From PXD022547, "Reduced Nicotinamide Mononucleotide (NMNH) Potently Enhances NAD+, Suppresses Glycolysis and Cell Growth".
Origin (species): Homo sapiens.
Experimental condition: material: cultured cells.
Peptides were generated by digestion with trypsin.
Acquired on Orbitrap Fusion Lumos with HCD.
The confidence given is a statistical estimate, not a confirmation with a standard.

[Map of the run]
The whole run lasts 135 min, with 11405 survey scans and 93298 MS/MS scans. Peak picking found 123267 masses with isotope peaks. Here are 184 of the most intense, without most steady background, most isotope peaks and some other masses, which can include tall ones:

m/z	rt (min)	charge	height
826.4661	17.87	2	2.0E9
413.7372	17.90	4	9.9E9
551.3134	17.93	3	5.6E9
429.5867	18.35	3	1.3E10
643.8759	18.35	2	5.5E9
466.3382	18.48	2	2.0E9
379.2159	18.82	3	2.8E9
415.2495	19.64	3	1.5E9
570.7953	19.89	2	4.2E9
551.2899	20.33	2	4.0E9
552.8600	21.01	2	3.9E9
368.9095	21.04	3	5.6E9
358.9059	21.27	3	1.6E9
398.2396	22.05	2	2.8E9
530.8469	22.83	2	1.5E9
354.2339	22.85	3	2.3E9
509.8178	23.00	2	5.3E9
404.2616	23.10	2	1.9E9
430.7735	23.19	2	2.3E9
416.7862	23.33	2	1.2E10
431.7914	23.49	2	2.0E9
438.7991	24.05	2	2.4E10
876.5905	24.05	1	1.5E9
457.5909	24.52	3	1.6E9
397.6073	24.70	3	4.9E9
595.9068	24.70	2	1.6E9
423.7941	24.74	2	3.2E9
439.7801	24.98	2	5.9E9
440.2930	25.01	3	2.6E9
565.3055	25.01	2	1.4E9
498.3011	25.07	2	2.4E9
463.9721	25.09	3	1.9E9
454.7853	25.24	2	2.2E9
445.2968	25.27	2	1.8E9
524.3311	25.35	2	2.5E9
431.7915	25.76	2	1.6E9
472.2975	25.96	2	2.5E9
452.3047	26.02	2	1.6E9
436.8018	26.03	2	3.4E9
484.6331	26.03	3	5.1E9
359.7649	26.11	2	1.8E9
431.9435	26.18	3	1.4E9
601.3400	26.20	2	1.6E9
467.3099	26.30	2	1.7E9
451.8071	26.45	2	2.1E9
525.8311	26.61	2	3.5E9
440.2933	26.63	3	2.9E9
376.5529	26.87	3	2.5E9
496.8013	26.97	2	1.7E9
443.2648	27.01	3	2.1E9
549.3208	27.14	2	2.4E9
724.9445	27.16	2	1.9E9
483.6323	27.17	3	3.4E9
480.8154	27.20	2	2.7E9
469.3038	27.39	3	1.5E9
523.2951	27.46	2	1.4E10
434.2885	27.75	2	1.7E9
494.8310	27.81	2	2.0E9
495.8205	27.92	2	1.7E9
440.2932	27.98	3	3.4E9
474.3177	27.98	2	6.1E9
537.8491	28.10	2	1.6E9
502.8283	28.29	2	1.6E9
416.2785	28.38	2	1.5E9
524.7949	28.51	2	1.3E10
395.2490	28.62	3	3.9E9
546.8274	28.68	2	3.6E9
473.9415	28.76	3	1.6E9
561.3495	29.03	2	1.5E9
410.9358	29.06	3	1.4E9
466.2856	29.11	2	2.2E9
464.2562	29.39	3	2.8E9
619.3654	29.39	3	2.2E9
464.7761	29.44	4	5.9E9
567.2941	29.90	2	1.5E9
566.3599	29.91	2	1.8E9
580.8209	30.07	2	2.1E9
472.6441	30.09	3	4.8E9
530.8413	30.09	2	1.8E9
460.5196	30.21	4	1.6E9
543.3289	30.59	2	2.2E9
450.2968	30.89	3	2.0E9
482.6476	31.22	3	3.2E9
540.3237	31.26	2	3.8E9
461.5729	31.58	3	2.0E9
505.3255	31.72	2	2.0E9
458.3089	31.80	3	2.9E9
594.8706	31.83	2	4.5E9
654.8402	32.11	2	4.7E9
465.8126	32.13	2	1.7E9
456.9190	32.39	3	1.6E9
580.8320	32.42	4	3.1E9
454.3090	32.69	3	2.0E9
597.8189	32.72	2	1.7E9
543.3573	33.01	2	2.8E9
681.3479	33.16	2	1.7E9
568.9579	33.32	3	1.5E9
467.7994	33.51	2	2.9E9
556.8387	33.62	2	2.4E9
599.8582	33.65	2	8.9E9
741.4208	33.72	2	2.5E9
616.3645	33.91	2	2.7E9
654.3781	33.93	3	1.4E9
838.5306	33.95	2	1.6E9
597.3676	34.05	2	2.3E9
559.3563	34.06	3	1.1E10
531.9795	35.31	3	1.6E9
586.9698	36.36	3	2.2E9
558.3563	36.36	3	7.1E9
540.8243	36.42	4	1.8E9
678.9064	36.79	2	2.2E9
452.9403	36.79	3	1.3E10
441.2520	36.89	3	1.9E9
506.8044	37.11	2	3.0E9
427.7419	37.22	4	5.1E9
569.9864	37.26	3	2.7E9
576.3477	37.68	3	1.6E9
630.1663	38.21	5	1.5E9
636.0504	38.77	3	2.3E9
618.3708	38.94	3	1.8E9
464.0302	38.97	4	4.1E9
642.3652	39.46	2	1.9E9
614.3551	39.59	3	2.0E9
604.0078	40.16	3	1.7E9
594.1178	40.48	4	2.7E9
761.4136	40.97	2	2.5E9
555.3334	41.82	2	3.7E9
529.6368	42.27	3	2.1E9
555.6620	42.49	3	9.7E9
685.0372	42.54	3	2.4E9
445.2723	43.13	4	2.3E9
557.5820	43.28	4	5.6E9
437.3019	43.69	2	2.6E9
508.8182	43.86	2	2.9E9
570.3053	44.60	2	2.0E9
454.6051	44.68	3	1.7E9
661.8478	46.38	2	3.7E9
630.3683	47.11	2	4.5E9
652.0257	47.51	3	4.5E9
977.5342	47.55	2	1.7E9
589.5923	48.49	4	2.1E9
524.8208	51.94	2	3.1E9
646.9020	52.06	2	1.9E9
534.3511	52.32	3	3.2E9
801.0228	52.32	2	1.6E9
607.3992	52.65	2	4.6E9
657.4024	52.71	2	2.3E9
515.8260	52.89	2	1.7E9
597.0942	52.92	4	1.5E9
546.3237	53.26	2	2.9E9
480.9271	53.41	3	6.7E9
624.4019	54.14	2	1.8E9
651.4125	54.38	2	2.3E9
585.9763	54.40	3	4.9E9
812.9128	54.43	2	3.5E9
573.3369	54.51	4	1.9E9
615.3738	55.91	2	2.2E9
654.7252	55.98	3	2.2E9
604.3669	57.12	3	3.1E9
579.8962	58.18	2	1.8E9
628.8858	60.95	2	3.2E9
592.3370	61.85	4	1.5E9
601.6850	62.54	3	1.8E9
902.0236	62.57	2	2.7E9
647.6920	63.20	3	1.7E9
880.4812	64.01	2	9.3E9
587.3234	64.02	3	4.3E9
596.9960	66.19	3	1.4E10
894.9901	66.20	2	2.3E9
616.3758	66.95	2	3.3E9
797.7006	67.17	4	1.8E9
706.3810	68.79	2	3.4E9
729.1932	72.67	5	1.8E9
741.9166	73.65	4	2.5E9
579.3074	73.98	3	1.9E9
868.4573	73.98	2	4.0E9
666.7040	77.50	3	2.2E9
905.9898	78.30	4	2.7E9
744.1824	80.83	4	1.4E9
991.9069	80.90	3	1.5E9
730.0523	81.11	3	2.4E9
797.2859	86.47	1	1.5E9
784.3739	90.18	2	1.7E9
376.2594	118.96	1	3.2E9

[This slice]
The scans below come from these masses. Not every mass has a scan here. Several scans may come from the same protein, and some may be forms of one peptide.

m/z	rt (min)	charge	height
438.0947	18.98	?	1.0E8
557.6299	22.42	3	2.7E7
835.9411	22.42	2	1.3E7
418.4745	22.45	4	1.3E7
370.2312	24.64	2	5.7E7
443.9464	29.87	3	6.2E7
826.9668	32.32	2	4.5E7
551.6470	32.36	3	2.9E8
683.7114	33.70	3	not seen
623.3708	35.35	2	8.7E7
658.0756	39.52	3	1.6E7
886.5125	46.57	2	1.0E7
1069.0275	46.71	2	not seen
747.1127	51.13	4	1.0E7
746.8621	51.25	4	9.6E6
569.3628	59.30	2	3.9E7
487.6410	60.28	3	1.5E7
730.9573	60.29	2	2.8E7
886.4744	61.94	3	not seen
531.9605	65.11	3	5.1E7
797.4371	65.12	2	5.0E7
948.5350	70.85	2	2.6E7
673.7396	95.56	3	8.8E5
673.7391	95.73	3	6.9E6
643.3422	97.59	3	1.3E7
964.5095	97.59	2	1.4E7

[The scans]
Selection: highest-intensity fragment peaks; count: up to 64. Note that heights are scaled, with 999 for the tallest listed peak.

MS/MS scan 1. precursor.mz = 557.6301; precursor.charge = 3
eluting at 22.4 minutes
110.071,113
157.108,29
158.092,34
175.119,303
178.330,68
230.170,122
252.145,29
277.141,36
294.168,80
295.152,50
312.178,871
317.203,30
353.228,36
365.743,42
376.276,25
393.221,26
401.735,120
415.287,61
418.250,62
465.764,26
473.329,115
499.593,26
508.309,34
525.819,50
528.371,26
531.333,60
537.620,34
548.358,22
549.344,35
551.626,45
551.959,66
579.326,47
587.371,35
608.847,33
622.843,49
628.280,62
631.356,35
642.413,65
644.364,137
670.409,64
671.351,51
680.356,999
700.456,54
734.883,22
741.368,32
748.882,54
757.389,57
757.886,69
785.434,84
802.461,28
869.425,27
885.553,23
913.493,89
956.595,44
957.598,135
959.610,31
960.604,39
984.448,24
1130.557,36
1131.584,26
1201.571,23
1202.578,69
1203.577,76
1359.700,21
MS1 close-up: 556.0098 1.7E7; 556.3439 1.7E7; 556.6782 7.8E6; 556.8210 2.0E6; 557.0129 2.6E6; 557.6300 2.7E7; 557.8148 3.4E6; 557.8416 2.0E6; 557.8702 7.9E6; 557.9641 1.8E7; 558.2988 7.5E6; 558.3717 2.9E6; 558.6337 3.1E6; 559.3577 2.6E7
Ion assignments:
110.071,imm. H
157.108,y1-H2O
158.092,y1-NH3
175.119,y1
230.170,tag ion
294.168,y2-H2O
295.152,y2-NH3
312.178,y2
317.203,b1
393.221,b5-NH3++
401.735,b5++
418.250,b2
465.764,b6++
531.333,b3
551.626,p-H2O+++
551.959,p-NH3+++
579.326,b8++
622.843,b9++
628.280,y5
670.409,b4-NH3
671.351,b10-H2O++
680.356,b10++
741.368,y6
748.882,b11++
785.434,b5-NH3
802.461,b5
869.425,y7
913.493,b6-NH3
984.448,y8
1359.700,b10
Likeliest peptide: [TMT6plex]-STLRDQINSDHR, probability 99%
Source protein: Splicing factor 3A subunit 3 (SF3A3, Q12874)

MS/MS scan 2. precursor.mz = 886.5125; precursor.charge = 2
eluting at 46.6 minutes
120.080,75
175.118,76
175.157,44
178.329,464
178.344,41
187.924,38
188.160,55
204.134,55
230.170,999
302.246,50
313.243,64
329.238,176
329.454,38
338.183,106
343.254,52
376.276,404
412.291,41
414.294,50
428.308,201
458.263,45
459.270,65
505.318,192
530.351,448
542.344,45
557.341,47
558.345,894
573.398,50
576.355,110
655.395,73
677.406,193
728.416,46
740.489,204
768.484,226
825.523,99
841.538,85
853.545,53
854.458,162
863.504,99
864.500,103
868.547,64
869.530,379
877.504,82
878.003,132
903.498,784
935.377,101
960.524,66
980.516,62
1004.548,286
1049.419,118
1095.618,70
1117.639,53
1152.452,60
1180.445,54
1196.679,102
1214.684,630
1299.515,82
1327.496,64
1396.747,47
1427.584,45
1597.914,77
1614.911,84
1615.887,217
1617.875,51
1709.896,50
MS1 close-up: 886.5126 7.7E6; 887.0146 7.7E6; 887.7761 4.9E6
Ion assignments:
230.170,tag ion
376.276,y1
505.318,y2
530.351,a2
558.345,b2
576.355,y3
655.395,b3
677.406,y4
740.489,a4
768.484,b4
841.538,a5
869.530,b5
877.504,p-H2O++
878.003,p-NH3++
903.498,y6
1004.548,y7
1095.618,b7
1117.639,y8
1196.679,b8
1214.684,y9
1396.747,b10
Likeliest peptide: [TMT6plex]-QK[Lactyl]PITPETAEK[TMT6plex], probability 75%
Source protein: Cell division control protein 42 homolog (CDC42, P60953), if the peptide is right

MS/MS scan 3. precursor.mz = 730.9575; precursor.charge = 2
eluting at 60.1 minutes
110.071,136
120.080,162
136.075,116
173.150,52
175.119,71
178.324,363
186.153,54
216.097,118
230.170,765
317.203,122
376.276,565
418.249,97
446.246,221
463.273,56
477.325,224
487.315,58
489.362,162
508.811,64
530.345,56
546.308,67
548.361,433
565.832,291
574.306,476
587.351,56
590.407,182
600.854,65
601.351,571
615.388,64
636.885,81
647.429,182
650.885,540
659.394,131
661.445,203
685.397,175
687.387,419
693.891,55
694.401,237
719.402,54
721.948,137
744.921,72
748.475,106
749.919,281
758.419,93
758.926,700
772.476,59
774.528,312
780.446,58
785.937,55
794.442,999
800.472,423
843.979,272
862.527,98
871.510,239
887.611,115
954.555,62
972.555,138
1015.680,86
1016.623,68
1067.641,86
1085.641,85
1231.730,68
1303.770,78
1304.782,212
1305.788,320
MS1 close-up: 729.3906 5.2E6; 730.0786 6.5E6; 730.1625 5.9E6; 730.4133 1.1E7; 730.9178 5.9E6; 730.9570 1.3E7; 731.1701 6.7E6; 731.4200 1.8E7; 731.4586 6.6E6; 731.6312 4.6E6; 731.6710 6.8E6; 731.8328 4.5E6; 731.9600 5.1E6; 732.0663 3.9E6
Ion assignments:
230.170,tag ion
317.203,b1
376.276,y1
418.249,a2
446.246,b2
489.362,y2
546.308,a3
574.306,b3
590.407,y3
659.394,a4
661.445,y4
687.387,b4
721.948,p-H2O++
772.476,a5
774.528,y5
800.472,b5
871.510,b6
887.611,y6
954.555,b7-H2O
972.555,b7
1015.680,y7
1085.641,b8
Likeliest peptide: [TMT6plex]-SEQILATLK[TMT6plex], probability 99%
Source protein: Pre-mRNA-processing factor 19 (PRPF19, Q9UMS4)

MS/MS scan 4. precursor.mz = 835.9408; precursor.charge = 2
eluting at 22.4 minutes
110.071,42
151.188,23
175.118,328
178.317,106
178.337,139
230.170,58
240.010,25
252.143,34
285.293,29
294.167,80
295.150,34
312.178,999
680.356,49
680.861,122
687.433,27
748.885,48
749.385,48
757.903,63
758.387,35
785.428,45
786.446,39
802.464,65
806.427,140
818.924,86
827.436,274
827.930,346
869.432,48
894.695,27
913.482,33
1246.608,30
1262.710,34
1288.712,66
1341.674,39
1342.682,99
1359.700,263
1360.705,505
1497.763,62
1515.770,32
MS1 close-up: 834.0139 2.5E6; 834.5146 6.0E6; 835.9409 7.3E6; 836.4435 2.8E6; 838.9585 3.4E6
Same neutral mass as scan 1, at another charge and at about the same time. The peaks in common include that scan's b5, b10, b10++, b11++, y1, y2 and y7.
Ion assignments:
110.071,imm. H
175.118,y1
230.170,tag ion
294.167,y2-H2O
295.150,y2-NH3
312.178,y2
680.356,b10++
687.433,b4
748.885,b11++
749.385,b11++ 13C
785.428,b5-NH3
802.464,b5
827.436,p-NH3++
827.930,p-NH3++ 13C
869.432,y7
1342.682,b10-NH3
1359.700,b10
Likeliest peptide: [TMT6plex]-STLRDQINSDHR, probability 90%
Source protein: Splicing factor 3A subunit 3 (SF3A3, Q12874)

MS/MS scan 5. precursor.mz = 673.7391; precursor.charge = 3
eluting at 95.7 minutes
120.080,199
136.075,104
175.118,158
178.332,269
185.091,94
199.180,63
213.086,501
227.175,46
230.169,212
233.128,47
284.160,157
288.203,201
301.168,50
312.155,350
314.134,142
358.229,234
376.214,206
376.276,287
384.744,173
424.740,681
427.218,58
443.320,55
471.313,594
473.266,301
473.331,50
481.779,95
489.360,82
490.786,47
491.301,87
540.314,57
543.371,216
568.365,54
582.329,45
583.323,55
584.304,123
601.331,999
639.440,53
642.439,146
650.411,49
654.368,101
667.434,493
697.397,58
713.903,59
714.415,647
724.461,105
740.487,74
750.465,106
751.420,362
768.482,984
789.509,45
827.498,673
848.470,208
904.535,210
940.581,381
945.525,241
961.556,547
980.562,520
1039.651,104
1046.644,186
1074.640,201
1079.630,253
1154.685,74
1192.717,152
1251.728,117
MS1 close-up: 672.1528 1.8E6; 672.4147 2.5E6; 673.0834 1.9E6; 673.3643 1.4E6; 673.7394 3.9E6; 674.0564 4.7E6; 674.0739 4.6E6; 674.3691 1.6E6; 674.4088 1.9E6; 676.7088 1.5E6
Ion assignments:
175.118,y1
185.091,PS internal
199.180,LI-CO internal
213.086,PD internal
227.175,LI internal
230.169,tag ion
288.203,y2
301.168,y5++
312.155,PDV internal
314.134,TPD internal
358.229,b1
427.218,IPSE internal
443.320,a2
471.313,b2
568.365,b3
583.323,y5-H2O
584.304,y5-NH3
601.331,y5
639.440,a4
650.411,b4-NH3
667.434,b4
714.415,y6
740.487,a5
750.465,b5-H2O
768.482,b5
827.498,y7
940.581,y8
980.562,b7
1039.651,y9
1079.630,b8
1154.685,y10
1192.717,b9
1251.728,y11
Likeliest peptide: [TMT6plex]-QLPVTPDVLIIPSELR, probability 99%
Source protein: DNA polymerase alpha subunit B (POLA2, Q14181)

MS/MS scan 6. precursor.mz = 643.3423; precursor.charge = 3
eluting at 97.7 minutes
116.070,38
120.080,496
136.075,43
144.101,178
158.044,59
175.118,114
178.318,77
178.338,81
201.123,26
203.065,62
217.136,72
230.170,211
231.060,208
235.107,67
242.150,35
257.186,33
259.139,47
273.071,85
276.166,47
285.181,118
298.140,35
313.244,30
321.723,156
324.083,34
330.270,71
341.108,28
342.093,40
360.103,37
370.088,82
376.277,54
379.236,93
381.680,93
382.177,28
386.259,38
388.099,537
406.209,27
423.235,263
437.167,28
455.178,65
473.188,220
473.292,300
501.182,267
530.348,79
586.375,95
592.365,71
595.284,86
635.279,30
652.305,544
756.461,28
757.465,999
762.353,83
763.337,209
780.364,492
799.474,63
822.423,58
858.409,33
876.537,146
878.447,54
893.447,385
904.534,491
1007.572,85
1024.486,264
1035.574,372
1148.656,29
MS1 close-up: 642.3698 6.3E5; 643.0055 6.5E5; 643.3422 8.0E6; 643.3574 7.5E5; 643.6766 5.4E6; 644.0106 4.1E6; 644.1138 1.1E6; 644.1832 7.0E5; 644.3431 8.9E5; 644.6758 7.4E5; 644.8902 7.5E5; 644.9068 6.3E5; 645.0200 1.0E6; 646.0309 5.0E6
Ion assignments:
120.080,imm. F
175.118,y1
230.170,tag ion
242.150,IQ internal
259.139,y2-NH3
276.166,y2
321.723,b3++
379.236,b4++
381.680,y7-H2O++
406.209,y3-NH3
423.235,y3
595.284,y5
635.279,y6-NH3
652.305,y6
757.465,b4
762.353,y7-H2O
763.337,y7-NH3
780.364,y7
876.537,a5
893.447,y8
904.534,b5
1007.572,a6
1024.486,y9
1035.574,b6
1148.656,b7
Likeliest peptide: [TMT6plex]-VIK[Lactyl]DFMIQGGDFTR, probability 75%
Source protein: Peptidyl-prolyl cis-trans isomerase B (PPIB, P23284), if the peptide is right

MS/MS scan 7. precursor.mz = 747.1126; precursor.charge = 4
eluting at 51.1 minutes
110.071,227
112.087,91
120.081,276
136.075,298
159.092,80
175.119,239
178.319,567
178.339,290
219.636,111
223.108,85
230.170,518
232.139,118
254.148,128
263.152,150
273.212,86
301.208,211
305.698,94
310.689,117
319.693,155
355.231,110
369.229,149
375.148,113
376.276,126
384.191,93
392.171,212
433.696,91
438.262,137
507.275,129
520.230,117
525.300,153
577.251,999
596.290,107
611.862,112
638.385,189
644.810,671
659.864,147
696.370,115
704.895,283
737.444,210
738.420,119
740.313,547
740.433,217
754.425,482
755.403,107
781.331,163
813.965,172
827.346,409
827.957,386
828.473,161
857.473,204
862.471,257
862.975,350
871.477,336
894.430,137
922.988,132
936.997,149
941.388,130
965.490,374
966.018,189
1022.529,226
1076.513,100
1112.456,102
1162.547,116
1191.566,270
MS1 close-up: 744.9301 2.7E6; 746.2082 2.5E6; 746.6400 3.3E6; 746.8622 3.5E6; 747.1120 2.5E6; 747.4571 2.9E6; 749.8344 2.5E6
Ion assignments:
110.071,imm. H
112.087,imm. R-NH3
120.081,imm. F
136.075,imm. Y
175.119,y1
219.636,b2++
230.170,tag ion
232.139,y2
254.148,b3-H2O++
263.152,b3++
273.212,a1
301.208,b1
310.689,b4-H2O++
319.693,b4++
369.229,b5++
375.148,y3-NH3
392.171,y3
438.262,b2
520.230,y4
525.300,b3
577.251,y5
611.862,b9++
638.385,b4
696.370,b11-NH3++
704.895,b11++
737.444,b5
740.313,y6
754.425,b12++
827.346,y7
827.957,b13++
862.471,b14-H2O++
862.975,b14-NH3++
871.477,b14++
936.997,b15++
941.388,y8
1022.529,b17++
1112.456,y10
Likeliest peptide: [TMT6plex]-AHSLVLTDREGVFSMGNNSYGQC[Carbamidomethyl]GR picked at isotope +1, probability 99%
Source protein: RCC1-like G exchanging factor-like protein (RCC1L, Q96I51)

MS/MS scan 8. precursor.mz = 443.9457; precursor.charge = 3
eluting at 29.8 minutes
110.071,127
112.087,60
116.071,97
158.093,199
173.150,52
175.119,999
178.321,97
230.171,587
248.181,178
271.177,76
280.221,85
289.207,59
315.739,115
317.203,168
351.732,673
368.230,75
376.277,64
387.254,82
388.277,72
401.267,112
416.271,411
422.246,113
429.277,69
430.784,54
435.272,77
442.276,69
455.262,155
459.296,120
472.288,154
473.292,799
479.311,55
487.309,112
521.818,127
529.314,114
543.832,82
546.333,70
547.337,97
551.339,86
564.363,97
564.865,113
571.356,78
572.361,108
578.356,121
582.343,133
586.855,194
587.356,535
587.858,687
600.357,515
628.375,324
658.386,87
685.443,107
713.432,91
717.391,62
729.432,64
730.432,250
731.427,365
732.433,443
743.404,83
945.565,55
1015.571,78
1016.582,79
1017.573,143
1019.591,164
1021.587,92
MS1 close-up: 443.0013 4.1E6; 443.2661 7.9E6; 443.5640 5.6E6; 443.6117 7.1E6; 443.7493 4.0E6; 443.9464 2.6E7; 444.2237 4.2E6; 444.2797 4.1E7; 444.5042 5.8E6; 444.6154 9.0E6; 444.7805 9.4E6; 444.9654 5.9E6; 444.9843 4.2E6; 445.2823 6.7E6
Ion assignments:
112.087,imm. R-NH3
158.093,y1-NH3
175.119,y1
230.171,tag ion
271.177,y2-NH3
351.732,b2++
368.230,y3-NH3
401.267,b3++
442.276,y4
473.292,b5++
521.818,b6++
529.314,y5
578.356,b7++
628.375,y6
743.404,y7
945.565,b5
Likeliest peptide: [TMT6plex]-K[TMT6plex]DVSGPLR, probability 99%
Source protein: Na(+)/H(+) exchange regulatory cofactor NHE-RF2 (NHERF2, Q15599)

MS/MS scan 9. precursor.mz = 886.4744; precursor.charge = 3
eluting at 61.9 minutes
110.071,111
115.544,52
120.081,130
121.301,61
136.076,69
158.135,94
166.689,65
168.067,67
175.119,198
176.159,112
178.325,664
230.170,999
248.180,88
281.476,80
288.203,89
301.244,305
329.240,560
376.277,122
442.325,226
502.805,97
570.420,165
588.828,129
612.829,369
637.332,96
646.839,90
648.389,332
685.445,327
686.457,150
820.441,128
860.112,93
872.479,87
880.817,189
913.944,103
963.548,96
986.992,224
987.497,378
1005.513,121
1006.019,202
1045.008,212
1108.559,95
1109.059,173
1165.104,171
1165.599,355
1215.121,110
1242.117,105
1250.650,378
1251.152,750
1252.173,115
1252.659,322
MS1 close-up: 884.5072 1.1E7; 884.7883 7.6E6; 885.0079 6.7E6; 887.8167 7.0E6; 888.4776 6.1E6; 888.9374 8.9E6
Ion assignments:
120.081,imm. F
230.170,tag ion
376.277,y1
570.420,b3
612.829,y10++
648.389,y5
685.445,b4
820.441,y7
880.817,p-NH3+++
963.548,b6
986.992,y17++
987.497,y17++ 13C
1005.513,b16++
1006.019,b16++ 13C
Likeliest peptide: VIK[TMT6plex]DFMIQGGDFTRGDGTGGK[TMT6plex], probability 90%
Source protein: Peptidyl-prolyl cis-trans isomerase B (PPIB, P23284)

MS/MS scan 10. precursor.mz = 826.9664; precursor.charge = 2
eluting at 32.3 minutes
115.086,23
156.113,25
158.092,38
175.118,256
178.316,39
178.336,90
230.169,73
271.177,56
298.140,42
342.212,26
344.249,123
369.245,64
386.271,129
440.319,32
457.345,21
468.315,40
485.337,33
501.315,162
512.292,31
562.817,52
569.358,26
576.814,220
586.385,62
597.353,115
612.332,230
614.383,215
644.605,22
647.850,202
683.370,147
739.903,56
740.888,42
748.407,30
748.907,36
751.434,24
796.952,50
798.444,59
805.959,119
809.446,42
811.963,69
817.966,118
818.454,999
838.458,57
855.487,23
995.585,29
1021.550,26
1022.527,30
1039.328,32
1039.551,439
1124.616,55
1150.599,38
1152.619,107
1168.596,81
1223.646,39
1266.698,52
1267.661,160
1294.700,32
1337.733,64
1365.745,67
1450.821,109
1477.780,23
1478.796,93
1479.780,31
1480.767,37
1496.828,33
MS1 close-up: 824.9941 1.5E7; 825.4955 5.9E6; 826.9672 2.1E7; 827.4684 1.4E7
Ion assignments:
158.092,y1-NH3
175.118,y1
230.169,tag ion
271.177,y2-NH3
298.140,PAE internal
342.212,y3-NH3
386.271,b1
457.345,a2
468.315,b2-NH3
485.337,b2
501.315,y5
512.292,b8++
576.814,b9++
586.385,a3
597.353,b3-NH3
612.332,b10++
614.383,b3
647.850,b11++
683.370,b12++
739.903,b13++
751.434,b5-NH3
798.444,y8
817.966,p-H2O++
818.454,p-NH3++
838.458,b6-NH3
855.487,b6
1021.550,y11-H2O
1022.527,y11-NH3
1039.551,y11
1152.619,b9
1168.596,y12
1223.646,b10
1266.698,a11
1267.661,y13
1294.700,b11
1337.733,a12
1365.745,b12
1450.821,a13
1478.796,b13
Likeliest peptide: [TMT6plex]-RVEPGSPAEAAALR, probability 99%
Source protein: Na(+)/H(+) exchange regulatory cofactor NHE-RF2 (NHERF2, Q15599)

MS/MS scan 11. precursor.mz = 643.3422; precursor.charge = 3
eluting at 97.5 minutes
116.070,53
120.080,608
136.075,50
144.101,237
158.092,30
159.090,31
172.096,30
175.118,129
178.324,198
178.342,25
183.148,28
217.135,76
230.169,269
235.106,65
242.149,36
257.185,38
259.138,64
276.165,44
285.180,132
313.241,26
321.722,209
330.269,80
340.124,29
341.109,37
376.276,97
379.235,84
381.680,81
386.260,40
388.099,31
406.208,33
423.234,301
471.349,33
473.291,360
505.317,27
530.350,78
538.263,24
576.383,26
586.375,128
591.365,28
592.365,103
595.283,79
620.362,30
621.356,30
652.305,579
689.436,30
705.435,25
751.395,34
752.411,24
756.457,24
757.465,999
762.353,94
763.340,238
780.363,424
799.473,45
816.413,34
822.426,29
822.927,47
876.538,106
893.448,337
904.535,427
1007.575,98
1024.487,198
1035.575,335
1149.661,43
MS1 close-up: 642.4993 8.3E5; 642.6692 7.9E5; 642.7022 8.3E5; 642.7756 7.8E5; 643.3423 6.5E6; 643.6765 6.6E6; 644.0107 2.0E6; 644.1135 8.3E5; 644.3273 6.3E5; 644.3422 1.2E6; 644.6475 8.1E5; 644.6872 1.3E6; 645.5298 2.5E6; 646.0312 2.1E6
Ion assignments:
120.080,imm. F
158.092,y1-NH3
175.118,y1
230.169,tag ion
242.149,IQ internal
259.138,y2-NH3
276.165,y2
321.722,b3++
379.235,b4++
381.680,y7-H2O++
406.208,y3-NH3
423.234,y3
538.263,y4
595.283,y5
652.305,y6
757.465,b4
762.353,y7-H2O
763.340,y7-NH3
780.363,y7
876.538,a5
893.448,y8
904.535,b5
1007.575,a6
1024.487,y9
1035.575,b6
Likeliest peptide: [TMT6plex]-VIK[Lactyl]DFMIQGGDFTR, probability 75%
Source protein: Peptidyl-prolyl cis-trans isomerase B (PPIB, P23284), if the peptide is right

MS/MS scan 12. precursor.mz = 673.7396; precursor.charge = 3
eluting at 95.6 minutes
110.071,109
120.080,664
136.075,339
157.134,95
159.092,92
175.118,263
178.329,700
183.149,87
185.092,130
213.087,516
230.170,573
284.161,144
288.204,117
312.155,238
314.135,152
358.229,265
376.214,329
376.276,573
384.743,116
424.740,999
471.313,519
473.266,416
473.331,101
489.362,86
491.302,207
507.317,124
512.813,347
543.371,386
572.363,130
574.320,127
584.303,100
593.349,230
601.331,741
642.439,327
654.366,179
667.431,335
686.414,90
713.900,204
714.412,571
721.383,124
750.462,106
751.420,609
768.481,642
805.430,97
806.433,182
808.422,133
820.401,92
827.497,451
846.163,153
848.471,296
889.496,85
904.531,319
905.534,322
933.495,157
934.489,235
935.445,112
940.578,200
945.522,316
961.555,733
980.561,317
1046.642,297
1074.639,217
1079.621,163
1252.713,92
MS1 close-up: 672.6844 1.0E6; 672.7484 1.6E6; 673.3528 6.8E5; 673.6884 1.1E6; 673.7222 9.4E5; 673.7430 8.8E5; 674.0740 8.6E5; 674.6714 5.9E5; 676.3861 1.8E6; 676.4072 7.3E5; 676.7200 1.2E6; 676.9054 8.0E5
The same precursor as scan 5 and at about the same time. Recurring here: that scan's b7, b8, y1, y2, y5, y6, y7 and y8.
Ion assignments:
175.118,y1
230.170,tag ion
288.204,y2
312.155,PDV internal
314.135,TPD internal
358.229,b1
471.313,b2
584.303,y5-NH3
601.331,y5
667.431,b4
714.412,y6
750.462,b5-H2O
768.481,b5
827.497,y7
940.578,y8
980.561,b7
1079.621,b8
Likeliest peptide: [TMT6plex]-QLPVTPDVLIIPSELR, probability 99%
Source protein: DNA polymerase alpha subunit B (POLA2, Q14181)

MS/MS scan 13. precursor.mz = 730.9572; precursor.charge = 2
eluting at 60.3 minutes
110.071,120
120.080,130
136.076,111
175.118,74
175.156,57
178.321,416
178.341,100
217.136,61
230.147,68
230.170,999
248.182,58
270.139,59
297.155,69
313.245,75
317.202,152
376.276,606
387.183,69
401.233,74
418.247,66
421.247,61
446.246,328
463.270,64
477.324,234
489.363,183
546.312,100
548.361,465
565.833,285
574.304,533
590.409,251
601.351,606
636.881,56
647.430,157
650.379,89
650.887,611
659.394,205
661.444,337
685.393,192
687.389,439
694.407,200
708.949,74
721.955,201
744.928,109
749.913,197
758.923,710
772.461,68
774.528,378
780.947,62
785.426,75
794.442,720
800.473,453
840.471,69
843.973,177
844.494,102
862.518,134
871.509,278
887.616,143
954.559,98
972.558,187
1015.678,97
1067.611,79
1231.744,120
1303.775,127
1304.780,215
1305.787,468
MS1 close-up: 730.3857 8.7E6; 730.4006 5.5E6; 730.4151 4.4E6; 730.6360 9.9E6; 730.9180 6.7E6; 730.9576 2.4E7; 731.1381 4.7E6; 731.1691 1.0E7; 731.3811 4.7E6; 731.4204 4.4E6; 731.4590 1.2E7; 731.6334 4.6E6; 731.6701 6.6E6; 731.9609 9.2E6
Same precursor as scan 3 and at about the same time. Shared peaks include that scan's b7, y1, y2, y3, y4, y5, y6 and y7.
Ion assignments:
230.170,tag ion
317.202,b1
376.276,y1
418.247,a2
446.246,b2
489.363,y2
546.312,a3
574.304,b3
590.409,y3
659.394,a4
661.444,y4
687.389,b4
721.955,p-H2O++
774.528,y5
800.473,b5
871.509,b6
887.616,y6
972.558,b7
1015.678,y7
Likeliest peptide: [TMT6plex]-SEQILATLK[TMT6plex], probability 99%
Source protein: Pre-mRNA-processing factor 19 (PRPF19, Q9UMS4)

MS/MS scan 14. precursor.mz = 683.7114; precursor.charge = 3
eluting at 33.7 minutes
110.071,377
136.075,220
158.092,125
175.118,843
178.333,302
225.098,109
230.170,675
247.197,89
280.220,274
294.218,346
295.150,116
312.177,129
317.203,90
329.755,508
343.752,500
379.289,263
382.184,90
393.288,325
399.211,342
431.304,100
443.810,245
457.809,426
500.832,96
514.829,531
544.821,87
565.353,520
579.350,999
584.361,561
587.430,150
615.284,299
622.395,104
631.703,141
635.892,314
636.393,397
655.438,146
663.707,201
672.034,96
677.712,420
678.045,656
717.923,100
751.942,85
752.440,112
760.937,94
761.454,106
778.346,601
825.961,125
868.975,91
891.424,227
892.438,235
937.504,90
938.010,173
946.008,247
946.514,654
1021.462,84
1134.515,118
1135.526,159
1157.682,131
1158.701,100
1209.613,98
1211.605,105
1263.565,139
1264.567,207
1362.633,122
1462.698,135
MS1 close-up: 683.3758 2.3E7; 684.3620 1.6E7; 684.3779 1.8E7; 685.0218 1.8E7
Ion assignments:
110.071,imm. H
136.075,imm. Y
158.092,y1-NH3
175.118,y1
225.098,SH internal
230.170,tag ion
294.218,b1++
295.150,y2-NH3
312.177,y2
343.752,b2++
382.184,y3-NH3
393.288,b3++
399.211,y3
457.809,b4++
514.829,b5++
579.350,b6++
587.430,b1
615.284,y5
635.892,b7++
636.393,b7++ 13C
751.942,b9-H2O++
752.440,b9-H2O++ 13C
760.937,b9++
778.346,y6
868.975,b11++
891.424,y7
937.504,b12++
938.010,b12++ 13C
1134.515,y9
1135.526,y9 13C
1157.682,b6
1263.565,y10
1264.567,y10 13C
1362.633,y11
Likeliest peptide: [TMT6plex]-K[TMT6plex]VVENEIYSESHR picked at isotope +1, probability 99%
Source protein: RCC1-like G exchanging factor-like protein (RCC1L, Q96I51)

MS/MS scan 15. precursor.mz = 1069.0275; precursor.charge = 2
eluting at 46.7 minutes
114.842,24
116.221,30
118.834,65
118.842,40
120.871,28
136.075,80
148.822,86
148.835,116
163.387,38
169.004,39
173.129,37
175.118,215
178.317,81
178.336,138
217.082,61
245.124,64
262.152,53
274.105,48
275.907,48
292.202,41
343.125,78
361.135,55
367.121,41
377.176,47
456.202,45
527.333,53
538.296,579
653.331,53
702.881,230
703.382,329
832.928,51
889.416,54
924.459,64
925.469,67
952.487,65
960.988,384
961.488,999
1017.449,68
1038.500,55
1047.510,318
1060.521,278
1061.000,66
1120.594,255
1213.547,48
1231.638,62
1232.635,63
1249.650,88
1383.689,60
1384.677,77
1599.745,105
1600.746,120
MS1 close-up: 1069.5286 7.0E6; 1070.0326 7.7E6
Ion assignments:
136.075,imm. Y
175.118,y1
217.082,b2
245.124,y2-NH3
262.152,y2
274.105,b3
343.125,b4-H2O
361.135,b4
456.202,b5-H2O
538.296,y4
653.331,y5
702.881,y12++
703.382,y12++ 13C
952.487,y18-NH3++
960.988,y18++
1017.449,b10
1060.521,p-NH3++
1120.594,y10
1231.638,y11-NH3
1232.635,y11-NH3 13C
1599.745,b16
1600.746,b16 13C
Likeliest peptide: TDGSISGDRQPVTVADYISR, probability 99%
Source protein: RNA-binding protein FXR2 (FXR2, P51116)

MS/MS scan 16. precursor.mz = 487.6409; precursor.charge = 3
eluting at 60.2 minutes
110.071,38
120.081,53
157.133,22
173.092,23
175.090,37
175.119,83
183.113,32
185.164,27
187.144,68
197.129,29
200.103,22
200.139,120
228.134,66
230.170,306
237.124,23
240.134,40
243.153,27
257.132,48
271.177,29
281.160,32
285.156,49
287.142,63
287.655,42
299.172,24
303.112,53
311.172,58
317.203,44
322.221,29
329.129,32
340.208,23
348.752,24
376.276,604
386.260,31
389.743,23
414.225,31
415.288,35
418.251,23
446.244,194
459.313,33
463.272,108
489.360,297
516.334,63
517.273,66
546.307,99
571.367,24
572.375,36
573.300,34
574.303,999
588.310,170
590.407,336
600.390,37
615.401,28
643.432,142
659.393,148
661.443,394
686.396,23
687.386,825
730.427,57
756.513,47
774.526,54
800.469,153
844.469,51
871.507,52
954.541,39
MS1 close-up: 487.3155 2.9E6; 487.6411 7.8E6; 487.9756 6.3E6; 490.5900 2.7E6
The same neutral mass as scan 3, in a different charge state and at about the same time. The peaks in common include that scan's b4, b5, b6, y1, y2, y3, y4 and y5.
Ion assignments:
173.092,AT internal
230.170,tag ion
317.203,b1
322.221,y4-H2O++
376.276,y1
418.251,a2
446.244,b2
489.360,y2
546.307,a3
574.303,b3
590.407,y3
643.432,y4-H2O
659.393,a4
661.443,y4
687.386,b4
756.513,y5-H2O
774.526,y5
800.469,b5
871.507,b6
954.541,b7-H2O
Likeliest peptide: [TMT6plex]-SEQILATLK[TMT6plex], probability 99%
Source protein: Pre-mRNA-processing factor 19 (PRPF19, Q9UMS4)

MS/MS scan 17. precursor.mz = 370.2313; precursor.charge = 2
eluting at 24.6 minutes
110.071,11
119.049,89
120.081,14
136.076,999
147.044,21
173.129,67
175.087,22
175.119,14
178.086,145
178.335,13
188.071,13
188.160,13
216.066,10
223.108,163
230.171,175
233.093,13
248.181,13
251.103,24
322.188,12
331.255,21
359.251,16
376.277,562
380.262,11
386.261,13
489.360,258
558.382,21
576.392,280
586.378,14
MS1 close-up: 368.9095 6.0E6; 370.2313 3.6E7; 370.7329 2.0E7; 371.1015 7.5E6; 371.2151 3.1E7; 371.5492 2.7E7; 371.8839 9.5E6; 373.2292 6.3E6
Ion assignments: no assignments
Likeliest peptide: no confident match

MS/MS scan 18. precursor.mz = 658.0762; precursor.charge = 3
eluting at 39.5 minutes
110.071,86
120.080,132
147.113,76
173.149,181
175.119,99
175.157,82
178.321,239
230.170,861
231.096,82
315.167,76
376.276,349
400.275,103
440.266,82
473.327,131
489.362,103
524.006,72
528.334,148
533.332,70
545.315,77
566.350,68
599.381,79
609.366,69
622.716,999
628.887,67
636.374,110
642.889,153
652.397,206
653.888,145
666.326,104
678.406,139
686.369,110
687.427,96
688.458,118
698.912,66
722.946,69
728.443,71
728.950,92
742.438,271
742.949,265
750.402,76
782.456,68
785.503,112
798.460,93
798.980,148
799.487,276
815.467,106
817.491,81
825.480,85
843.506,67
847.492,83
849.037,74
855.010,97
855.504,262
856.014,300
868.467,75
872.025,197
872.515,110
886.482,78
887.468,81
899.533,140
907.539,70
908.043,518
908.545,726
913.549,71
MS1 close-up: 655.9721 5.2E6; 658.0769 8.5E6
Ion assignments:
230.170,tag ion
376.276,y1
400.275,b2
489.362,y2
528.334,b3
599.381,b4
642.889,b8++
652.397,p-NH3+++
678.406,b9++
687.427,y8++
688.458,y4
722.946,y9++
742.438,b10++
798.460,b6
798.980,b11++
799.487,y5-H2O
817.491,y5
843.506,y11++
Likeliest peptide: [TMT6plex]-GLQAAQK[TMT6plex]EAQIK[TMT6plex], probability 99%
Source protein: Kinesin-like protein KIF21A (KIF21A, Q7Z4S6)

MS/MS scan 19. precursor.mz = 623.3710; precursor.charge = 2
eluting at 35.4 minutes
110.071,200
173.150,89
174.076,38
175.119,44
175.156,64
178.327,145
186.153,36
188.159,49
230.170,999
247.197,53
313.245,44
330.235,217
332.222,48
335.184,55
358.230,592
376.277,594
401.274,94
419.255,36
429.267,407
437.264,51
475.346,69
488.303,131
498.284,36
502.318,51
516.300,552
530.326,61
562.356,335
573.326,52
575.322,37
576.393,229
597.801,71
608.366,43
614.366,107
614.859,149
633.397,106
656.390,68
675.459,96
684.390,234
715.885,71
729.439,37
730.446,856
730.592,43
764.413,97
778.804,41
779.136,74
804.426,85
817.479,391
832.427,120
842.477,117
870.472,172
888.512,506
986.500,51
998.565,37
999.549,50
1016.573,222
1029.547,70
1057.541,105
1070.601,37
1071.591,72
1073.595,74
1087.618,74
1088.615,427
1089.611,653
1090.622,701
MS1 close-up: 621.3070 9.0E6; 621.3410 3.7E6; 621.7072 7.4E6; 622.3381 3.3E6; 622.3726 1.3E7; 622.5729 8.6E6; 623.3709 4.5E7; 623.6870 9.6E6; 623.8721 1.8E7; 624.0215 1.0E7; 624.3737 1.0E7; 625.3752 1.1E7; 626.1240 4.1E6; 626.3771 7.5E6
Ion assignments:
230.170,tag ion
330.235,a1
358.230,b1
376.277,y1
401.274,a2
429.267,b2
488.303,a3
498.284,b3-H2O
516.300,b3
562.356,y2
614.366,p-H2O++
614.859,p-NH3++
633.397,y3
656.390,a5
684.390,b5
730.446,y4
817.479,y5
842.477,a6
870.472,b6
888.512,y6
Likeliest peptide: [TMT6plex]-QASPAWK[TMT6plex], probability 99%
Source protein: Male-enhanced antigen 1 (MEA1, Q16626)

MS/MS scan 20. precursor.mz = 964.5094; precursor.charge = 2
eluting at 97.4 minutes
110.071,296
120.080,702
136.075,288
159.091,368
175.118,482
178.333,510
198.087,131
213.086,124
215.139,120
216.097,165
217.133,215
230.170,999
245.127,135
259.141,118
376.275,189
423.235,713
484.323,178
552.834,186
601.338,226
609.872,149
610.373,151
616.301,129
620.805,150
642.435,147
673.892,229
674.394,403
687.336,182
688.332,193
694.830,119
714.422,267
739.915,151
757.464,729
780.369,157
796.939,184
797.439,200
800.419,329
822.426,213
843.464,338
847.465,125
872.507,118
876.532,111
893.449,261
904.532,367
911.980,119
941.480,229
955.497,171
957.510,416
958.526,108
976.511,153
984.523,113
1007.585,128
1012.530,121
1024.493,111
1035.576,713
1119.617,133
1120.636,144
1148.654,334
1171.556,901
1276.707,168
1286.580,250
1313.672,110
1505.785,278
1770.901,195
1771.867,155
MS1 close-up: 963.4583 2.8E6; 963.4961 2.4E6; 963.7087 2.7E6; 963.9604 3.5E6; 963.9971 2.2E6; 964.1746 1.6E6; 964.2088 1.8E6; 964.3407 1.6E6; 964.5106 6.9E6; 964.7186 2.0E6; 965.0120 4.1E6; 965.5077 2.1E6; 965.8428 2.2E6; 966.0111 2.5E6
Ion assignments:
120.080,imm. F
175.118,y1
230.170,tag ion
259.141,y2-NH3
423.235,y3
642.435,b3
757.464,b4
780.369,y7
876.532,a5
893.449,y8
904.532,b5
955.497,p-H2O++
1007.585,a6
1024.493,y9
1035.576,b6
1148.654,b7
1171.556,y10
1276.707,b8
1286.580,y11
1505.785,b11
Likeliest peptide: [TMT6plex]-VIK[Lactyl]DFMIQGGDFTR, probability 75%
Source protein: Peptidyl-prolyl cis-trans isomerase B (PPIB, P23284), if the peptide is right

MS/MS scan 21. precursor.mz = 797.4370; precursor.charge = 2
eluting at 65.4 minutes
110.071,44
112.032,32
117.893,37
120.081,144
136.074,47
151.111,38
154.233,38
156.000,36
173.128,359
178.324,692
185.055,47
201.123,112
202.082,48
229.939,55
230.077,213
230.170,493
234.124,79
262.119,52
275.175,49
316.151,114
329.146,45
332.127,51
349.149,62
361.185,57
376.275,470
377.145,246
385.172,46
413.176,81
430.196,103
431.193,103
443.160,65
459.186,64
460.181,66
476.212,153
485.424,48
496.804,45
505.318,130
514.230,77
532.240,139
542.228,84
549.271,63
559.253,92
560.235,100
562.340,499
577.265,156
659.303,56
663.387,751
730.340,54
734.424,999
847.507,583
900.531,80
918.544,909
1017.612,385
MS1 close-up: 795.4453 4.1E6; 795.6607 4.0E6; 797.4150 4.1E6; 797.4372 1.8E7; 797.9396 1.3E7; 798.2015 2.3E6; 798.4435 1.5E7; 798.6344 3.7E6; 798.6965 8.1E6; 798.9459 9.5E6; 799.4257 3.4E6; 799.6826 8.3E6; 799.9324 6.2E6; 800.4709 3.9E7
Ion assignments:
120.081,imm. F
173.128,a2
201.123,b2
202.082,DN-CO internal
230.077,DN internal
230.170,tag ion
234.124,NF-CO internal
262.119,NF internal
316.151,b3
329.146,VDN internal
361.185,NFV internal
376.275,y1
377.145,DNF internal
430.196,b4
476.212,VDNF internal
505.318,y2
549.271,a5
559.253,b5-H2O
560.235,b5-NH3
562.340,y3
577.265,b5
659.303,b6-NH3
663.387,y4
730.340,b7-NH3
734.424,y5
847.507,y6
900.531,y7-H2O
918.544,y7
1017.612,y8
Likeliest peptide: TVDNFVALATGEK[TMT6plex], probability 99%
Source protein: Peptidyl-prolyl cis-trans isomerase B (PPIB, P23284)

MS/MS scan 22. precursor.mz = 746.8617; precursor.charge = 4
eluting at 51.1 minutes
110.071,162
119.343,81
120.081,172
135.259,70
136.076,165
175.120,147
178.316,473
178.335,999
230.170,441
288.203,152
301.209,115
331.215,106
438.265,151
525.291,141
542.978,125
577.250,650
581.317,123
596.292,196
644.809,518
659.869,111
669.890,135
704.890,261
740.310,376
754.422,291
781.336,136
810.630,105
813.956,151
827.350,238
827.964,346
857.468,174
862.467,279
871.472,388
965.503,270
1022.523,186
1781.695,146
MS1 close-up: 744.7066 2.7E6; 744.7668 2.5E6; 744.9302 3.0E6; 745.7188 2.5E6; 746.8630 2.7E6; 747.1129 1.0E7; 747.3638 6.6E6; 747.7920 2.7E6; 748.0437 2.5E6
Ion assignments:
110.071,imm. H
120.081,imm. F
136.076,imm. Y
175.120,y1
230.170,tag ion
301.209,b1
438.265,b2
525.291,b3
577.250,y5
581.317,b14+++
704.890,b11++
740.310,y6
754.422,b12++
827.350,y7
827.964,b13++
862.467,b14-H2O++
871.472,b14++
965.503,b16++
1022.523,b17++
Likeliest peptide: [TMT6plex]-AHSLVLTDREGVFSMGNNSYGQC[Carbamidomethyl]GR, probability 99%
Source protein: RCC1-like G exchanging factor-like protein (RCC1L, Q96I51)

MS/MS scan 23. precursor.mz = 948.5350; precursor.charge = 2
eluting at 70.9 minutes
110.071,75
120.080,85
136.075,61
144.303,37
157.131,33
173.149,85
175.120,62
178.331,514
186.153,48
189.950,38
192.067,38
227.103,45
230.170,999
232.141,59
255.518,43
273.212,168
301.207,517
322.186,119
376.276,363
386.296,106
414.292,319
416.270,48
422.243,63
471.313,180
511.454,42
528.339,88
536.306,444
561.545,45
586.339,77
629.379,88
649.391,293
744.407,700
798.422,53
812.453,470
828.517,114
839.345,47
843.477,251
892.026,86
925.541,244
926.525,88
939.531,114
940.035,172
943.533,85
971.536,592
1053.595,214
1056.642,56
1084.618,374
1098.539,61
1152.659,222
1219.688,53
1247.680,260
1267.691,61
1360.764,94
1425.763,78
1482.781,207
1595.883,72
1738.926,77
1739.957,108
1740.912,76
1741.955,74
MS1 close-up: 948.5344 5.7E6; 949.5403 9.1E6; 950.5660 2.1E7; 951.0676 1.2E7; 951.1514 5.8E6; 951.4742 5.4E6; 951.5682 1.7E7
Ion assignments:
136.075,imm. Y
230.170,tag ion
273.212,a1
301.207,b1
376.276,y1
386.296,a2
414.292,b2
471.313,b3
528.339,b4
536.306,y2
629.379,b5
649.391,y3
744.407,b6
812.453,y4
843.477,b7
925.541,y5
939.531,p-H2O++
940.035,p-H2O++ 13C
971.536,b8
1053.595,y6
1084.618,b9
1152.659,y7
1219.688,a10
1247.680,b10
1267.691,y8
1360.764,b11
1425.763,y10
1482.781,y11
Likeliest peptide: [TMT6plex]-ALGGTDVQIYIC[Carbamidomethyl]K[TMT6plex], probability 99%
Source protein: Pre-mRNA-processing factor 19 (PRPF19, Q9UMS4)

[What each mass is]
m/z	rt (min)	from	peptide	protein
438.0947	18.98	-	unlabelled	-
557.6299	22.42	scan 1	[TMT6plex]-STLRDQINSDHR	SF3A3
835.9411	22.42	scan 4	[TMT6plex]-STLRDQINSDHR	SF3A3
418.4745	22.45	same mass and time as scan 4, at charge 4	[TMT6plex]-STLRDQINSDHR	SF3A3
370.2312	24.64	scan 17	unlabelled	-
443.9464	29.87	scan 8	[TMT6plex]-K[TMT6plex]DVSGPLR	NHERF2
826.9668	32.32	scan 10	[TMT6plex]-RVEPGSPAEAAALR	NHERF2
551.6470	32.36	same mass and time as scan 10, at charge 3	[TMT6plex]-RVEPGSPAEAAALR	NHERF2
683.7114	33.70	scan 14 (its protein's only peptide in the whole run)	[TMT6plex]-K[TMT6plex]VVENEIYSESHR picked at isotope +1	RCC1L (rests on one peptide)
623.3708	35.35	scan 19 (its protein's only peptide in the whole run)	[TMT6plex]-QASPAWK[TMT6plex]	MEA1 (rests on one peptide)
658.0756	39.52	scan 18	[TMT6plex]-GLQAAQK[TMT6plex]EAQIK[TMT6plex]	KIF21A
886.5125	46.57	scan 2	[TMT6plex]-QK[Lactyl]PITPETAEK[TMT6plex] (uncertain)	CDC42, if the peptide is right
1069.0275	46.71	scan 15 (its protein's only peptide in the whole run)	TDGSISGDRQPVTVADYISR	FXR2 (rests on one peptide)
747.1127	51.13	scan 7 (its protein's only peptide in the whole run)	[TMT6plex]-AHSLVLTDREGVFSMGNNSYGQC[Carbamidomethyl]GR picked at isotope +1	RCC1L (rests on one peptide)
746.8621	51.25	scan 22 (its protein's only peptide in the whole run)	[TMT6plex]-AHSLVLTDREGVFSMGNNSYGQC[Carbamidomethyl]GR	RCC1L (rests on one peptide)
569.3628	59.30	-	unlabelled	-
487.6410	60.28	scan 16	[TMT6plex]-SEQILATLK[TMT6plex]	PRPF19
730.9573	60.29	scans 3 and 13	[TMT6plex]-SEQILATLK[TMT6plex]	PRPF19
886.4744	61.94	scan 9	VIK[TMT6plex]DFMIQGGDFTRGDGTGGK[TMT6plex]	PPIB
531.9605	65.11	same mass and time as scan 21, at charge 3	TVDNFVALATGEK[TMT6plex]	PPIB
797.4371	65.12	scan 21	TVDNFVALATGEK[TMT6plex]	PPIB
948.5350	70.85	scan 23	[TMT6plex]-ALGGTDVQIYIC[Carbamidomethyl]K[TMT6plex]	PRPF19
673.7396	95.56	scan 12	[TMT6plex]-QLPVTPDVLIIPSELR	POLA2
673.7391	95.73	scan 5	[TMT6plex]-QLPVTPDVLIIPSELR	POLA2
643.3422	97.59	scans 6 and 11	[TMT6plex]-VIK[Lactyl]DFMIQGGDFTR (uncertain)	PPIB, if the peptide is right
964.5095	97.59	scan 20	[TMT6plex]-VIK[Lactyl]DFMIQGGDFTR (uncertain)	PPIB, if the peptide is right

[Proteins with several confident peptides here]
- Scans 3, 13, 16 and 23: 2 peptides of Pre-mRNA-processing factor 19 (PRPF19, Q9UMS4). These scans cover residues 253-261 and 451-463 of its 504 residues.
- Scans 7, 14 and 22: 2 peptides of RCC1-like G exchanging factor-like protein (RCC1L, Q96I51). These scans cover residues 184-221 of its 464 residues.
- Scans 8 and 10: 2 peptides of Na(+)/H(+) exchange regulatory cofactor NHE-RF2 (NHERF2, Q15599). These scans cover residues 38-51 and 138-145 of its 337 residues.
- Scans 9 and 21: 2 peptides of Peptidyl-prolyl cis-trans isomerase B (PPIB, P23284). These scans cover residues 72-84 and 96-116 of its 216 residues. Scans 6, 11 and 20 may belong here too.